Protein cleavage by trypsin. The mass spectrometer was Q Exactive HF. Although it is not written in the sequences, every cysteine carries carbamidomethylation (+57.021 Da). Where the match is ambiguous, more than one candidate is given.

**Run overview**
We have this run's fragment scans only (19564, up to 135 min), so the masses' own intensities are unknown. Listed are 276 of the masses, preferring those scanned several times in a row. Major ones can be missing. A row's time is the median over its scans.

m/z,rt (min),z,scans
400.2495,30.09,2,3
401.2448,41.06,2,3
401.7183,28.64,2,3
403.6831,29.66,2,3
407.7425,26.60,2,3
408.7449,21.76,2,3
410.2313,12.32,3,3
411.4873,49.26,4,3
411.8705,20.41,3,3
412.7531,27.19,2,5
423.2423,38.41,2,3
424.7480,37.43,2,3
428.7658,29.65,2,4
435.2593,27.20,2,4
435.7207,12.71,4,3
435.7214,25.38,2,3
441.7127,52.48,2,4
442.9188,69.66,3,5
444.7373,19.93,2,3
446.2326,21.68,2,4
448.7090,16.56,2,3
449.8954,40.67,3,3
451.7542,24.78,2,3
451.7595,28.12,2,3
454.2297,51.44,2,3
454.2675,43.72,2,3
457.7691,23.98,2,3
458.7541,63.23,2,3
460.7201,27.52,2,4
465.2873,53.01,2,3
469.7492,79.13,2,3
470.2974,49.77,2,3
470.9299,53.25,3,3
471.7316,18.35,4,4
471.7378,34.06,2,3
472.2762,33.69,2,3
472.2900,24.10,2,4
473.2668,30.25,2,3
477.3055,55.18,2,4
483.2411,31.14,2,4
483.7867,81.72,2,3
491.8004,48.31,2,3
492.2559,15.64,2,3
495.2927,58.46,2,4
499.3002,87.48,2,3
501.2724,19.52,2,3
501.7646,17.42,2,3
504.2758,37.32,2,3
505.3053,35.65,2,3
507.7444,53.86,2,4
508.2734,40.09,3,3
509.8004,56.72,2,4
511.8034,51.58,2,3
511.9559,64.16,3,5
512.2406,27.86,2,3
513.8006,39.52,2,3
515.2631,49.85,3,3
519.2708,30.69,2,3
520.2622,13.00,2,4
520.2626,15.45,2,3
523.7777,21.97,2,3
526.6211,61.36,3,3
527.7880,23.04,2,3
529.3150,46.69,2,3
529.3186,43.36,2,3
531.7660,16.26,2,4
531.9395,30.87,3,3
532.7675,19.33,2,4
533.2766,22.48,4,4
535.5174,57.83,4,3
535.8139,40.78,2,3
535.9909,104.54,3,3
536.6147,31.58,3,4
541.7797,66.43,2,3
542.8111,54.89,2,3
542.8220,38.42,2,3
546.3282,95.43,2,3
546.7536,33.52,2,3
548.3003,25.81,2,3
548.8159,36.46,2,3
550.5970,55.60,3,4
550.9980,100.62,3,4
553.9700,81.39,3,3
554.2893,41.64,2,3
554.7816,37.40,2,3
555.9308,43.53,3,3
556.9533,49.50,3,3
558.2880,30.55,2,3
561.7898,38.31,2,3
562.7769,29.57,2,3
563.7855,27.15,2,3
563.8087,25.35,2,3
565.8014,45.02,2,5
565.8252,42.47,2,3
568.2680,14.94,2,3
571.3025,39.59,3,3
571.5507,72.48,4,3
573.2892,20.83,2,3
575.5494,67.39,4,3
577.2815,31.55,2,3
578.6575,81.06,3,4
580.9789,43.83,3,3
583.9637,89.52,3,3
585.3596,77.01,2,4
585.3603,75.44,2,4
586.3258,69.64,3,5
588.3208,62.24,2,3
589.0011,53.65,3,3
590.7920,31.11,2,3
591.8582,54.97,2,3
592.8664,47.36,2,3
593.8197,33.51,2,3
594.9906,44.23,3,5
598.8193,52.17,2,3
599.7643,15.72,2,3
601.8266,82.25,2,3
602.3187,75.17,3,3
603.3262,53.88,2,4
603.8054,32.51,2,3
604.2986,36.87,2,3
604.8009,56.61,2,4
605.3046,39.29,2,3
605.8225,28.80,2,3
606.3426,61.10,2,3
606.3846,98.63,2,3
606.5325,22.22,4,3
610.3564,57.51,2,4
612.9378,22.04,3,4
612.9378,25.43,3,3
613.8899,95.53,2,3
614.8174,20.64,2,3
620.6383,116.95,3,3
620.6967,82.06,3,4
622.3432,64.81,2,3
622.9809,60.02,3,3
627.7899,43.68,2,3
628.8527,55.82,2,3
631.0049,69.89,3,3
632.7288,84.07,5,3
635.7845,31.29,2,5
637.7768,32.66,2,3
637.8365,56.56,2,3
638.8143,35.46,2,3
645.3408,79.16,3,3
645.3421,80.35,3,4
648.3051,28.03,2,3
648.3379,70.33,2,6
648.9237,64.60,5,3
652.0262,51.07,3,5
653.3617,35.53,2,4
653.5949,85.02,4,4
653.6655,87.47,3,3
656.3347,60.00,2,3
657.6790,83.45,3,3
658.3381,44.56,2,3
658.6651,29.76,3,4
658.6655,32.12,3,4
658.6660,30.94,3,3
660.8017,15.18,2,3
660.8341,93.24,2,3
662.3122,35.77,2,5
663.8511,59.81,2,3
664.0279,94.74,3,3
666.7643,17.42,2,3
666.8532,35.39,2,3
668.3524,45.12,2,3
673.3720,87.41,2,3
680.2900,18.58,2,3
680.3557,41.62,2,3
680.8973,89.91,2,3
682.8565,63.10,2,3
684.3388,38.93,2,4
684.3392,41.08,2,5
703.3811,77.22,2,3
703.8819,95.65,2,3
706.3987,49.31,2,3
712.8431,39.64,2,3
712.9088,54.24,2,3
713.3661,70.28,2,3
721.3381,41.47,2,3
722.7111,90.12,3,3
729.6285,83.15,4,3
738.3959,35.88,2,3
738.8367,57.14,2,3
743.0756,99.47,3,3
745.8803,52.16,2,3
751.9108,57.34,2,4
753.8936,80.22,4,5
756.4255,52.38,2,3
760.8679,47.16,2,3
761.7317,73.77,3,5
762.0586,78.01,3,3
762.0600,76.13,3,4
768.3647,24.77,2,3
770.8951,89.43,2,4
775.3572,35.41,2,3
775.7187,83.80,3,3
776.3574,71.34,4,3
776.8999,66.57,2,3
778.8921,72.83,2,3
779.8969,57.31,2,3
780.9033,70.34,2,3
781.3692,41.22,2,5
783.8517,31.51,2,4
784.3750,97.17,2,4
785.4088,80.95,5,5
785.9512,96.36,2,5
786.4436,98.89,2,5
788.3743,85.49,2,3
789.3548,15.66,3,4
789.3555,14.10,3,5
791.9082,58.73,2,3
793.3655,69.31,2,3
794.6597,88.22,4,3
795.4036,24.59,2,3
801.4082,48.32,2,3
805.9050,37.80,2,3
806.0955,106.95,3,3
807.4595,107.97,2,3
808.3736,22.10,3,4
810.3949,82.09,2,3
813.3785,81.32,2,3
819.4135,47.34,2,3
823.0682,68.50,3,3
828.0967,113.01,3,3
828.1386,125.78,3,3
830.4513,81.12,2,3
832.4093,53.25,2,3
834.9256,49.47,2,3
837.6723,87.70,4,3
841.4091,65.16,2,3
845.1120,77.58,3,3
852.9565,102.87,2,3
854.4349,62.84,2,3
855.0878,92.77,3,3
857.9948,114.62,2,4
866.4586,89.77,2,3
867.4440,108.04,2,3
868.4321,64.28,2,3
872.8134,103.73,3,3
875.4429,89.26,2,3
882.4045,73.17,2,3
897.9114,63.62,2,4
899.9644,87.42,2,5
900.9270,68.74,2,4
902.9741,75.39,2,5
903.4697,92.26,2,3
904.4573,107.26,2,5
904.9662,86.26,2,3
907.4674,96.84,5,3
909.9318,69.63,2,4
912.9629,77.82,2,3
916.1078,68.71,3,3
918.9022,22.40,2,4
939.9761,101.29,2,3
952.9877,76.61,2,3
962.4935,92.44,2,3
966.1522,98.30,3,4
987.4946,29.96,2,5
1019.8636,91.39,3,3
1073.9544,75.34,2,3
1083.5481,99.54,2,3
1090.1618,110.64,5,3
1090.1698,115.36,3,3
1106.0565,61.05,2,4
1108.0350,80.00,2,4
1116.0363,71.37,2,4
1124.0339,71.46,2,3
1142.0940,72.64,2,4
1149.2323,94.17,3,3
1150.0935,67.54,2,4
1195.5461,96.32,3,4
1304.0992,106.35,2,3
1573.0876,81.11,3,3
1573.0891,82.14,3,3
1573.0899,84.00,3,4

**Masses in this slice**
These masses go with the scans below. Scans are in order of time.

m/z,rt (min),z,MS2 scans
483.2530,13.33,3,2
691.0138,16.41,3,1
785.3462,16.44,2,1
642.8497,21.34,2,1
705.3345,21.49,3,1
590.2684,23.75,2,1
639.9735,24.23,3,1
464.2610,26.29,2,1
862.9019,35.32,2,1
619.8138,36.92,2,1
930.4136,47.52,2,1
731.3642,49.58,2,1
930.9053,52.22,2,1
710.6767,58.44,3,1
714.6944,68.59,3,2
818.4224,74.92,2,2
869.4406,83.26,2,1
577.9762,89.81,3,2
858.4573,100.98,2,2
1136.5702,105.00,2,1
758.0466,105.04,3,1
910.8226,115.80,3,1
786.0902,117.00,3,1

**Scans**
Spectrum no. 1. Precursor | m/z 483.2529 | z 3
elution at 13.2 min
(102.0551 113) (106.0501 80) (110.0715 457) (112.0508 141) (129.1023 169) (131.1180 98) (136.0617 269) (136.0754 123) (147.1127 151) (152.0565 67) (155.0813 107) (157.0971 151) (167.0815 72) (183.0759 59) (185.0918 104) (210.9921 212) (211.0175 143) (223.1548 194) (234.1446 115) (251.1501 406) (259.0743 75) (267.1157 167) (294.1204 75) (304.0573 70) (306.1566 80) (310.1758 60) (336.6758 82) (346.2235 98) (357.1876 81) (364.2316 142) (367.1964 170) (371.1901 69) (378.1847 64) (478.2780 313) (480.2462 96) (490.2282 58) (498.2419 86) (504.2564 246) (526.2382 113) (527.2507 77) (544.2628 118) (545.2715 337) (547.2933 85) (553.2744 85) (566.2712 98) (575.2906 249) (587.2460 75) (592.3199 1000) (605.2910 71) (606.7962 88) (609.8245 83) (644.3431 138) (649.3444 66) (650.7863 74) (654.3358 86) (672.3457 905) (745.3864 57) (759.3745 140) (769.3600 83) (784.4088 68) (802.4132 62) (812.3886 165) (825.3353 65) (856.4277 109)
Candidates, best first:
#1 HLINNPSPAHGYK: 99%
Annotated peaks: imm(H) 110.07, y(1)-H2O 129.10, imm(Y) 136.08, y(1) 147.11, internal PS-CO 157.10, internal PS-H2O 167.08, internal PS 185.09, a(2) 223.15, b(2) 251.15, internal PAH 306.16, y(2) 310.18, y(6)++ 336.68, b(3)-H2O 346.22, b(3) 364.23, y(3) 367.20, y(7)-H2O++ 371.19, b(4) 478.28, y(4) 504.26, internal PAHGY 526.24, y(5) 575.29, b(5) 592.32, y(6) 672.35, y(7) 759.37, y(8) 856.43

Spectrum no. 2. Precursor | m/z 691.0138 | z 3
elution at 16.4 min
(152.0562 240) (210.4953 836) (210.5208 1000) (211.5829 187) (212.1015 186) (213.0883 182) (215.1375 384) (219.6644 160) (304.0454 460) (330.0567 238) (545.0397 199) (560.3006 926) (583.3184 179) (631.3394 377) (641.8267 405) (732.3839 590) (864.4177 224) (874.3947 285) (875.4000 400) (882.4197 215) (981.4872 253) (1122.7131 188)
Candidates, best first:
#1 EIAASHTTAVETQTAPNTTK: 90%
Annotated peaks: a(2) 215.14, y(5) 560.30, y(6) 631.34, y(7) 732.38, b(9)-H2O 864.42, b(9) 882.42, b(10) 981.49

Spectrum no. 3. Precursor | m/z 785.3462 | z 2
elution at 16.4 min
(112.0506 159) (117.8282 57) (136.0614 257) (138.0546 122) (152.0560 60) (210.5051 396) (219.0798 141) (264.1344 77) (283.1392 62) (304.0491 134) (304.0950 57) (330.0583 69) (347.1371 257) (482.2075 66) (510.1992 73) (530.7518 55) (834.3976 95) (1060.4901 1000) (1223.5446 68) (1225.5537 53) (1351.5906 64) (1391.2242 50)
Candidates, best first:
#1 AM[Oxidation]QYPEAEETQTR: 90%
Annotated peaks: b(2) 219.08, b(3)-CH4SO 283.14, b(3) 347.14, a(4) 482.21, b(4) 510.20, y(9)++ 530.75, y(7) 834.40, y(9) 1060.49, y(10) 1223.54, y(11) 1351.59

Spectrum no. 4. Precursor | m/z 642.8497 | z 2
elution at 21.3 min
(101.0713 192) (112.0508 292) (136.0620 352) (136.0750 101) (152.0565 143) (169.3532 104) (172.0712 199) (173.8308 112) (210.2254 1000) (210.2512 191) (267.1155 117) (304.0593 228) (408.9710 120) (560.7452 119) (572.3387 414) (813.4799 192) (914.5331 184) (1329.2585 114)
Candidates, best first:
#1 GNAQTAGLPVQTK: 90%
Annotated peaks: imm(Q) 101.07, b(2) 172.07, y(5) 572.34, y(8) 813.48, y(9) 914.53

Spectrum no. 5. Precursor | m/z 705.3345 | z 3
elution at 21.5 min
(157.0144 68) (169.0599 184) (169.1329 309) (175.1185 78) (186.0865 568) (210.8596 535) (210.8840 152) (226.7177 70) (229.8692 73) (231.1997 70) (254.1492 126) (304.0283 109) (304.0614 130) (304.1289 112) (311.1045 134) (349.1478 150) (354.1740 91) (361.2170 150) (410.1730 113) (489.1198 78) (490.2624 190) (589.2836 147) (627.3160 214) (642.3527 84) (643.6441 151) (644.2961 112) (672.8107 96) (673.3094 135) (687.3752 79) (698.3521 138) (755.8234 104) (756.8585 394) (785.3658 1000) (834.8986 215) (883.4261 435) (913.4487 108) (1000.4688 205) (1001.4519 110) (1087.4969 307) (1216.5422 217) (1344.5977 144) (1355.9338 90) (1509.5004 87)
Candidates, best first:
#1 ANYPVGPAGAESSQSAHESVR: 99%
Annotated peaks: b(2)-NH3 169.06, y(1) 175.12, b(2) 186.09, internal PVG 254.15, b(3) 349.15, y(3) 361.22, y(4) 490.26, y(18)+++ 589.28, y(5) 627.32, y(12)++ 644.30, y(13)++ 672.81, y(13)++ M+1 673.31, y(6) 698.35, y(15)++ 756.86, y(16)++ 785.37, y(17)++ 834.90, y(18)++ 883.43, y(8) 913.45, y(9) 1000.47, y(10) 1087.50, y(11) 1216.54, y(13) 1344.60

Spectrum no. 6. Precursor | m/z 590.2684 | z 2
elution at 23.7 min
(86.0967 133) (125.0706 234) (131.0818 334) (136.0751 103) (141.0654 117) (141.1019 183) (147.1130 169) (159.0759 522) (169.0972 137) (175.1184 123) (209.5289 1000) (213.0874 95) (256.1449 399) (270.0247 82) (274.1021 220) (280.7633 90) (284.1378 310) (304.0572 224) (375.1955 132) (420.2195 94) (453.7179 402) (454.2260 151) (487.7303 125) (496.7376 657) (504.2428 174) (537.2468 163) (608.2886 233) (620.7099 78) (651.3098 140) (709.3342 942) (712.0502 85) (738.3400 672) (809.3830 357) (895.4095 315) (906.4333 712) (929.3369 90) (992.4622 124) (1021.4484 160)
Candidates, best first:
#1 SADPASFEAER: 99%
Annotated peaks: a(2) 131.08, b(2)-H2O 141.07, b(2) 159.08, y(1) 175.12, b(3) 274.10, y(3) 375.20, y(8)++ 453.72, y(4) 504.24, y(5) 651.31, y(6) 738.34, y(7) 809.38, y(8) 906.43, y(9) 1021.45

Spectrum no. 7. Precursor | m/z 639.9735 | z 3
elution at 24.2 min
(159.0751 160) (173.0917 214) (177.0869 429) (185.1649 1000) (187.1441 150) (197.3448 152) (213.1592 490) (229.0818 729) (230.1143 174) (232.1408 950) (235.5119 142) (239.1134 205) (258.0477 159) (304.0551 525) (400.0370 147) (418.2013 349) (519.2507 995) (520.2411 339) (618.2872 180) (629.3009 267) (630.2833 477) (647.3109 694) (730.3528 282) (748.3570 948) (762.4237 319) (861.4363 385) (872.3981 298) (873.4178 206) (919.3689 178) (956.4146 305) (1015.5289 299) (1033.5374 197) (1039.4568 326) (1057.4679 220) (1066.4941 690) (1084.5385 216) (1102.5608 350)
Candidates, best first:
#1 ATQQQHDFTLTQTADGR: 99%
Annotated peaks: b(2) 173.09, internal TQ 230.11, y(2) 232.14, y(4) 418.20, y(5) 519.25, b(9)-H2O++ 520.24, y(6)-H2O 629.30, y(6)-NH3 630.28, y(6) 647.31, y(7)-H2O 730.35, y(7) 748.36, y(8) 861.44, b(16)++ 872.40, y(15)++ 873.42, b(8) 956.41, b(9)-H2O 1039.46, b(9) 1057.47

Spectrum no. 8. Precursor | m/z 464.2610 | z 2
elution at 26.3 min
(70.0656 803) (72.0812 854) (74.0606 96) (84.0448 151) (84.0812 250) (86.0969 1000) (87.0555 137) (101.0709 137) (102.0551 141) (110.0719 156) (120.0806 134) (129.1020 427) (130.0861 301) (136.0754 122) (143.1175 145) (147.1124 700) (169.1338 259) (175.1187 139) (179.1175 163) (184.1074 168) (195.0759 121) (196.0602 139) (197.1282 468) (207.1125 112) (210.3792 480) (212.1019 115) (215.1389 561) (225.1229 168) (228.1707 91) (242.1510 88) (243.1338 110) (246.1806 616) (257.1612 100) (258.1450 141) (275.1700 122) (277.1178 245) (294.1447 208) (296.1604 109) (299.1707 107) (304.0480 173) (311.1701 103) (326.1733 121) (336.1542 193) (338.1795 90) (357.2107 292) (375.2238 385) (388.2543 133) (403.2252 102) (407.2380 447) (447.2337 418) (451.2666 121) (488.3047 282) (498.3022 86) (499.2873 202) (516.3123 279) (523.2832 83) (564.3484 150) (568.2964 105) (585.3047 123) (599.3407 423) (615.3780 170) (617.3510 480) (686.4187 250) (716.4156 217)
Candidates, best first:
#1 NPVEIEVK: 99%
Annotated peaks: imm(P) 70.07, imm(V) 72.08, imm(E-H2O) 84.04, imm(K-NH3) 84.08, imm(L/I) 86.10, a(1) 87.06, imm(E) 102.06, y(1)-H2O 129.10, y(1)-NH3 130.09, y(1) 147.11, internal PV-CO 169.13, a(2) 184.11, b(2)-NH3 195.08, internal PV 197.13, b(2) 212.10, internal EI-CO 215.14, internal EI-H2O 225.12, y(2)-H2O 228.17, internal EI 243.13, y(2) 246.18, b(3)-NH3 294.14, b(3) 311.17, y(3)-H2O 357.21, y(3) 375.22, y(7)++ 407.24, y(4) 488.30, internal PVEIE 568.30, y(5)-H2O 599.34, y(5) 617.35, y(6) 716.42

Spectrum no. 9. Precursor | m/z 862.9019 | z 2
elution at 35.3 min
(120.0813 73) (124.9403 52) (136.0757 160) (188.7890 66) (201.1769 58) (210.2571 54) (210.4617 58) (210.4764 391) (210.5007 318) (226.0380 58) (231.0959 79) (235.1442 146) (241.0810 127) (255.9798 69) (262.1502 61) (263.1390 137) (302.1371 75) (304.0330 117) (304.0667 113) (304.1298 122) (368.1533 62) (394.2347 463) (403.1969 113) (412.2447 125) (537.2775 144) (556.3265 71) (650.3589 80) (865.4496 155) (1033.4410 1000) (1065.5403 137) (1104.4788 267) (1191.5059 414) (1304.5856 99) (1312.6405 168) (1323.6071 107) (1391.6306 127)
Candidates, best first:
#1 VYASLSAPESEAEESR: 90%
Annotated peaks: imm(Y) 136.08, a(2) 235.14, y(2) 262.15, b(2) 263.14, b(4)-H2O 403.20, y(9) 1033.44, y(10) 1104.48, y(11) 1191.51, y(12) 1304.59, y(13) 1391.63

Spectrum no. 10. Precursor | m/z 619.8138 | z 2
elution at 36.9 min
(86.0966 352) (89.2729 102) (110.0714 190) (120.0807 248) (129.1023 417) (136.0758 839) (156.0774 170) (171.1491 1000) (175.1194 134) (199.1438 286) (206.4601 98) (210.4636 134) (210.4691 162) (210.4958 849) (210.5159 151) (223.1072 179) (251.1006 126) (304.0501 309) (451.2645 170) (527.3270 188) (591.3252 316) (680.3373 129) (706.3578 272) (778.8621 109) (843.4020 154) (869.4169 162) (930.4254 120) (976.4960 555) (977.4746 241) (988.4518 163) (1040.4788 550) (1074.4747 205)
Candidates, best first:
#1 VVGNYDGLM[Oxidation]VR: 99%
Annotated peaks: imm(L/I) 86.10, imm(Y) 136.08, a(2) 171.15, y(1) 175.12, b(2) 199.14, y(5)-CH4SO 527.33, y(5) 591.33, y(6) 706.36, y(7) 869.42, y(9) 1040.48

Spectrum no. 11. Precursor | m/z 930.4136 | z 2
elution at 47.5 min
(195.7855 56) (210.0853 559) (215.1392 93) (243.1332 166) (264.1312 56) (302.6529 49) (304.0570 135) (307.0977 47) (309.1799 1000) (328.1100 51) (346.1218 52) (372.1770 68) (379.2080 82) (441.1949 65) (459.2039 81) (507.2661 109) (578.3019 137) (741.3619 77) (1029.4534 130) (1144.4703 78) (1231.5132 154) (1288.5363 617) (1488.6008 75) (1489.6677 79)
Candidates, best first:
#1 IEESLGSDCQYAGAGFR: 99%
Annotated peaks: a(2) 215.14, b(2) 243.13, internal EES-H2O 328.11, internal EES 346.12, b(3) 372.18, y(3) 379.21, b(4)-H2O 441.19, b(4) 459.20, y(5) 507.27, y(6) 578.30, y(7) 741.36, y(9) 1029.45, y(10) 1144.47, y(11) 1231.51, y(12) 1288.54

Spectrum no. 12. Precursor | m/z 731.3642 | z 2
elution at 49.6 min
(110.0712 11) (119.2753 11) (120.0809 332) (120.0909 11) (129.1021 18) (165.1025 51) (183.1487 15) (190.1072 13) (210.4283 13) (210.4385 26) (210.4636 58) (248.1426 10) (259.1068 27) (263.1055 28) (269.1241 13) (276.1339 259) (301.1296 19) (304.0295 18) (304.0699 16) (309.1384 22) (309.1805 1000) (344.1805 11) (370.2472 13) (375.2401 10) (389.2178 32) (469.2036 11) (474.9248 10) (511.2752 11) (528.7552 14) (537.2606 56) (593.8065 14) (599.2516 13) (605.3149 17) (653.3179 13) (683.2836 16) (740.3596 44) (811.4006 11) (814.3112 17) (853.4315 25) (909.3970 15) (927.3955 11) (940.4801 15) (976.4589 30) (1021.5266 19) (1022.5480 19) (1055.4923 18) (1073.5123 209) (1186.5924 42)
Candidates, best first:
#1 FQLPGNAEEESIK: 90%
Annotated peaks: imm(F) 120.08, y(1)-H2O 129.10, a(2) 248.14, b(2)-NH3 259.11, internal PGN 269.12, b(2) 276.13, b(3) 389.22, internal PGNAE 469.20, y(10)++ 537.26, y(11)++ 593.81, y(5) 605.31, y(9) 976.46, y(10)-H2O 1055.49, y(10) 1073.51, y(11) 1186.59

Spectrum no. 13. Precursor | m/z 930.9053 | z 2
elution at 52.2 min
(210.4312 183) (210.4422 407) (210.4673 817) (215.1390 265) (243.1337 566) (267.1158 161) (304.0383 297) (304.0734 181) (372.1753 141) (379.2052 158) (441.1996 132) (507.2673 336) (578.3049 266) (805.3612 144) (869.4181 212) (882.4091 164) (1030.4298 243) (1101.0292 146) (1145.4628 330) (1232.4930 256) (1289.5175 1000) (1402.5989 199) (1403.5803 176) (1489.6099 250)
Relative to scan 11, this peptide measures about 0.98 Da heavier. The peaks in common include that scan's b(2), b(3), y(3), y(5) and y(6). Moved by the same mass: that scan's y(9) to 1030.43, y(10) to 1145.46, y(11) to 1232.49, y(12) to 1289.52.
Candidates, best first:
#1 IEESLGSDCQ[Deamidated]YAGAGFR: 95%
Annotated peaks: a(2) 215.14, b(2) 243.13, b(3) 372.18, y(3) 379.21, b(4)-H2O 441.20, y(5) 507.27, y(6) 578.30, y(9) 1030.43, y(10) 1145.46, y(11) 1232.49, y(12) 1289.52, y(13) 1402.60, y(14) 1489.61

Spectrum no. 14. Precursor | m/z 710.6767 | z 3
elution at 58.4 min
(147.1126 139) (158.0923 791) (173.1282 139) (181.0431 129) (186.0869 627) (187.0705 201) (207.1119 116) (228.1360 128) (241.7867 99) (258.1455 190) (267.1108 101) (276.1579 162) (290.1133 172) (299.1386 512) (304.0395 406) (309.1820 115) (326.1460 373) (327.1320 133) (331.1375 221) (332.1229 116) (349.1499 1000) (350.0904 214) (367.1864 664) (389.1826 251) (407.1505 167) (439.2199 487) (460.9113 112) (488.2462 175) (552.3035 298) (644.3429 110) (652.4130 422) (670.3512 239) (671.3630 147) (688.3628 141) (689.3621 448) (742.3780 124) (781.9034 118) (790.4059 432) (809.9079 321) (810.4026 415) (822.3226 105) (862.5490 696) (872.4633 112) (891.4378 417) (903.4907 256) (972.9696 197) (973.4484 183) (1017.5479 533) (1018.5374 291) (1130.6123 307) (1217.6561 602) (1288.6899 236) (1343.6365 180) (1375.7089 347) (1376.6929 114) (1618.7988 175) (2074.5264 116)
Candidates, best first:
#1 NAYYGGESASLNLTHLYEK: 99%
Annotated peaks: y(1) 147.11, a(2) 158.09, b(2) 186.09, internal GE 187.07, internal LN 228.14, y(2)-H2O 258.15, y(2) 276.16, internal YY-CO 299.14, internal YY 327.13, b(3)-H2O 331.14, b(3)-NH3 332.12, b(3) 349.15, y(3) 439.22, y(4) 552.30, y(12)++ 688.36, y(5) 689.36, y(6) 790.41, y(15)++ 809.91, y(15)++ M+1 810.40, y(16)++ 891.44, y(7) 903.49, y(17)++ 972.97, y(8) 1017.55, y(9) 1130.61, y(10) 1217.66, y(11) 1288.69, y(12) 1375.71, y(15) 1618.80

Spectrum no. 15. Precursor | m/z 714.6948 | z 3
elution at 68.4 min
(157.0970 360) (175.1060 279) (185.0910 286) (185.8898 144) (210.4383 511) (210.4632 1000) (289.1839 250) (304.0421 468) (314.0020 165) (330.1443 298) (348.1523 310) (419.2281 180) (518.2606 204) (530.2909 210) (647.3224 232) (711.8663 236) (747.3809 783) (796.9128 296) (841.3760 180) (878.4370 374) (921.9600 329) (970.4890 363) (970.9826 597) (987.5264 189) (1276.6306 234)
Candidates, best first:
#1 TTPSYVAFTDTERLVGDAAK: 90%
Annotated peaks: internal VG 157.10, a(2) 175.11, b(2)-H2O 185.09, y(3) 289.18, internal PSY-H2O 330.14, internal PSY 348.15, internal VAFT 419.23, internal PSYVA 518.26, y(10)++ 530.29, y(18)+++ 647.32, y(13)++ 711.87, y(14)++ 747.38, y(15)++ 796.91, y(16)++ 878.44, y(17)++ 921.96, y(18)++ 970.49, y(18)++ M+1 970.98

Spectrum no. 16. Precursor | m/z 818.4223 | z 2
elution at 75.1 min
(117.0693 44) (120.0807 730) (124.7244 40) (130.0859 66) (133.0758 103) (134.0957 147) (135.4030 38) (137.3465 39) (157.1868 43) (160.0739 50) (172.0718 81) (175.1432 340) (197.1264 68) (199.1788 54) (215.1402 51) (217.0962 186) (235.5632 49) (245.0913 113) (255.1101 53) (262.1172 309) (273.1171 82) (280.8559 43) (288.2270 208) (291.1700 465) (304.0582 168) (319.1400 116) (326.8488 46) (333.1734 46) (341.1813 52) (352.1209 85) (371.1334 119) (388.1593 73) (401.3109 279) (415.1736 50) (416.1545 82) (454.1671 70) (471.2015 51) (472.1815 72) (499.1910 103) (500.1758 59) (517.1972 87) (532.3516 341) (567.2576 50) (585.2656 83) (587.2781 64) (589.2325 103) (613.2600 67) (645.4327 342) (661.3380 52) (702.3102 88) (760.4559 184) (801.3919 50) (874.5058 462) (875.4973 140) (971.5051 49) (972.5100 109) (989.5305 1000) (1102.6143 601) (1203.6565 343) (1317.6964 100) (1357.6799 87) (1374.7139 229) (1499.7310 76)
Candidates, best first:
#1 GNFLQSCVQLRASR: 90%
Annotated peaks: imm(F) 120.08, b(2) 172.07, b(3) 319.14, y(8)-NH3 972.51, y(8) 989.53, y(11) 1317.70, b(12)-NH3 1357.68

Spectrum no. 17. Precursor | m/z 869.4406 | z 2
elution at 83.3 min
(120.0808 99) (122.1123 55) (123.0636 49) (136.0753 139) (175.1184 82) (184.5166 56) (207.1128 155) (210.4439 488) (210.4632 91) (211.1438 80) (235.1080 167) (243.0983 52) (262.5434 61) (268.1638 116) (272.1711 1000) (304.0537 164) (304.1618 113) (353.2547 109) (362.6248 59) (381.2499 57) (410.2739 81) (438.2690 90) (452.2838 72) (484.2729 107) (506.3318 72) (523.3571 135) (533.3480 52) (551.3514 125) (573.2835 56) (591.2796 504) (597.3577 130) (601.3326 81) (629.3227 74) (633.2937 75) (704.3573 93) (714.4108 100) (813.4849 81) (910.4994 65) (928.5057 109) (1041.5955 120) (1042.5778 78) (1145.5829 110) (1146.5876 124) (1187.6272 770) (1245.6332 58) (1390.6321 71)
Candidates, best first:
#1 AYIDSM[Oxidation]LDVLLTDPR: 99%
Annotated peaks: imm(Y) 136.08, y(1) 175.12, a(2) 207.11, b(2) 235.11, y(2) 272.17, y(5) 601.33, y(11)-H2O++ 629.32, y(6) 714.41, y(7) 813.48, y(8)-H2O 910.50, y(8) 928.51, y(9) 1041.60

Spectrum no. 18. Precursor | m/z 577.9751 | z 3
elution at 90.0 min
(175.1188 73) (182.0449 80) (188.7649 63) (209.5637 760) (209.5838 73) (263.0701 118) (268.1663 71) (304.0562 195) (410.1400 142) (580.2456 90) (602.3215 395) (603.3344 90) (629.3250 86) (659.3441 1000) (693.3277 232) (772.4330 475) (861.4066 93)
Candidates, best first:
#1 DM[Oxidation]FIGLPAVIGGAGIER: 99%
Annotated peaks: y(1) 175.12, b(2) 263.07, internal GLP 268.17, b(3) 410.14, b(5) 580.25, y(6) 602.32, b(6)-CH4SO 629.33, y(7) 659.34, b(6) 693.33, y(8) 772.43, b(8) 861.41

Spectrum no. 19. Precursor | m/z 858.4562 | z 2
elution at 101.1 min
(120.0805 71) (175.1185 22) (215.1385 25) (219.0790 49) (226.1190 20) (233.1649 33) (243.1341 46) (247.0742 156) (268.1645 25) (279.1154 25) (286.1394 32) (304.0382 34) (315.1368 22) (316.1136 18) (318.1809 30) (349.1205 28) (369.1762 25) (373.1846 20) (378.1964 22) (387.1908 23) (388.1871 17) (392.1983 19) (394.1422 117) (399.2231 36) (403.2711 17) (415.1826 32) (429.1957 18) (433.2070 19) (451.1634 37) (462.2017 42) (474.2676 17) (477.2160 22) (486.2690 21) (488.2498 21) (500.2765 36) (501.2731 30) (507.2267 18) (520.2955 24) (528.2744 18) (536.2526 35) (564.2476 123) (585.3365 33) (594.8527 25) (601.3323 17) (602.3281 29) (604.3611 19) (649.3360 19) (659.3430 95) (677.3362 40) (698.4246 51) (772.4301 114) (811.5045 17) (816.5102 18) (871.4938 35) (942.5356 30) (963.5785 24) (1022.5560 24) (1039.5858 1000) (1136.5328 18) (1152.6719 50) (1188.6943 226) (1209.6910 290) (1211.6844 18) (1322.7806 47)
Relative to scan 18, this peptide measures about 16.01 Da lighter. Shared peaks include that scan's y(1), y(6), y(7) and y(8). Shifted by that mass: scan 18's b(3) to 394.14, b(5) to 564.25, b(6) to 677.34.
Candidates, best first:
#1 DMFIGLPAVIGGAGIER: 90%
Annotated peaks: imm(F) 120.08, y(1) 175.12, internal IE-CO 215.14, a(2) 219.08, internal IE 243.13, b(2) 247.07, internal GLP 268.16, internal MF 279.12, internal FIG 318.18, internal MFI 392.20, b(3) 394.14, y(4) 474.27, b(4) 507.23, y(11)++ 520.30, y(5)-NH3 528.27, a(5) 536.25, b(5) 564.25, y(6) 602.33, a(6) 649.34, y(7) 659.34, b(6) 677.34, y(8) 772.43, y(9) 871.49, y(10) 942.54, y(11)-NH3 1022.56, y(11) 1039.59, y(12) 1152.67, y(13) 1209.69, y(14) 1322.78

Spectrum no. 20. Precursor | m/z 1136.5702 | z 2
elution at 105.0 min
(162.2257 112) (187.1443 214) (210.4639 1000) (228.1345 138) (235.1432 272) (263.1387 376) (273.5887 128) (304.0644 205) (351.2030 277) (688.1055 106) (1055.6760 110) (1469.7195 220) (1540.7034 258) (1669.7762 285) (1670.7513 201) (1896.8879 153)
Candidates, best first:
#1 VYIGGIEADTTTEELESIFGK: 90%
Annotated peaks: internal IGG 228.13, a(2) 235.14, b(2) 263.14, y(3) 351.20, y(13) 1469.72, y(15) 1669.78, y(18) 1896.89

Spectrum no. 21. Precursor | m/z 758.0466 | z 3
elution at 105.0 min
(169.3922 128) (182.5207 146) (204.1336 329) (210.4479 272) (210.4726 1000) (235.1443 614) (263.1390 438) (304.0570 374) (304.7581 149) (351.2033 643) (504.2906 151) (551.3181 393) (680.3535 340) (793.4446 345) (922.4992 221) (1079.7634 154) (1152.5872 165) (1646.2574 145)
Candidates, best first:
#1 VYIGGIEADTTTEELESIFGK: 90%
Annotated peaks: y(2) 204.13, a(2) 235.14, b(2) 263.14, y(3) 351.20, y(5) 551.32, y(6) 680.35, y(7) 793.44, y(8) 922.50, y(10) 1152.59

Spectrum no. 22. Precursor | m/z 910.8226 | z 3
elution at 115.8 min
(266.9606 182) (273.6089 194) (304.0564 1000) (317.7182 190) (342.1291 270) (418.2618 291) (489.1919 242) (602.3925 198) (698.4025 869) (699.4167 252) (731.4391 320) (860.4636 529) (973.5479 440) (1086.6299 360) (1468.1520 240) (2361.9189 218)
Candidates, best first:
#1 KVEDLLPEDFSTQAALLEEALSIAK: 90%
Annotated peaks: internal PED 342.13, y(4) 418.26, internal PEDF 489.19, b(6) 698.40, y(8) 860.46, y(9) 973.55, y(10) 1086.63

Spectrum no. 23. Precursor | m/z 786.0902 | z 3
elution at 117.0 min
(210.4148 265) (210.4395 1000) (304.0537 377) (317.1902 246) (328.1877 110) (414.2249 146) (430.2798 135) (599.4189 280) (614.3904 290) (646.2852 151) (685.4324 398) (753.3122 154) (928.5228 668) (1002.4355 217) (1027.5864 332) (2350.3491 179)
Candidates, best first:
#1 ITPGFSGAELENLVNEAALLAAR: 90%
Annotated peaks: y(3) 317.19, y(4) 430.28, y(6) 614.39, y(7) 685.43, y(9) 928.52, y(10) 1027.59

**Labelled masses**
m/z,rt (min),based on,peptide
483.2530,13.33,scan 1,HLINNPSPAHGYK
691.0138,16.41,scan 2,EIAASHTTAVETQTAPNTTK
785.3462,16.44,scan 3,AM[Oxidation]QYPEAEETQTR
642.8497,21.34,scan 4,GNAQTAGLPVQTK
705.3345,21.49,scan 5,ANYPVGPAGAESSQSAHESVR
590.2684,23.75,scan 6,SADPASFEAER
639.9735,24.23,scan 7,ATQQQHDFTLTQTADGR
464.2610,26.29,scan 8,NPVEIEVK
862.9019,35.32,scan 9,VYASLSAPESEAEESR
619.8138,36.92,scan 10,VVGNYDGLM[Oxidation]VR
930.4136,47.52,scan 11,IEESLGSDCQYAGAGFR
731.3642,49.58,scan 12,FQLPGNAEEESIK
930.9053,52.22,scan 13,IEESLGSDCQ[Deamidated]YAGAGFR
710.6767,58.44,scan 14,NAYYGGESASLNLTHLYEK
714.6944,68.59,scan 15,TTPSYVAFTDTERLVGDAAK
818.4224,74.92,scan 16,GNFLQSCVQLRASR
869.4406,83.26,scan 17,AYIDSM[Oxidation]LDVLLTDPR
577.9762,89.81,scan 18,DM[Oxidation]FIGLPAVIGGAGIER
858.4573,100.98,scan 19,DMFIGLPAVIGGAGIER
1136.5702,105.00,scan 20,VYIGGIEADTTTEELESIFGK
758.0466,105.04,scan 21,VYIGGIEADTTTEELESIFGK
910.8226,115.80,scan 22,KVEDLLPEDFSTQAALLEEALSIAK
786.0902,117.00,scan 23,ITPGFSGAELENLVNEAALLAAR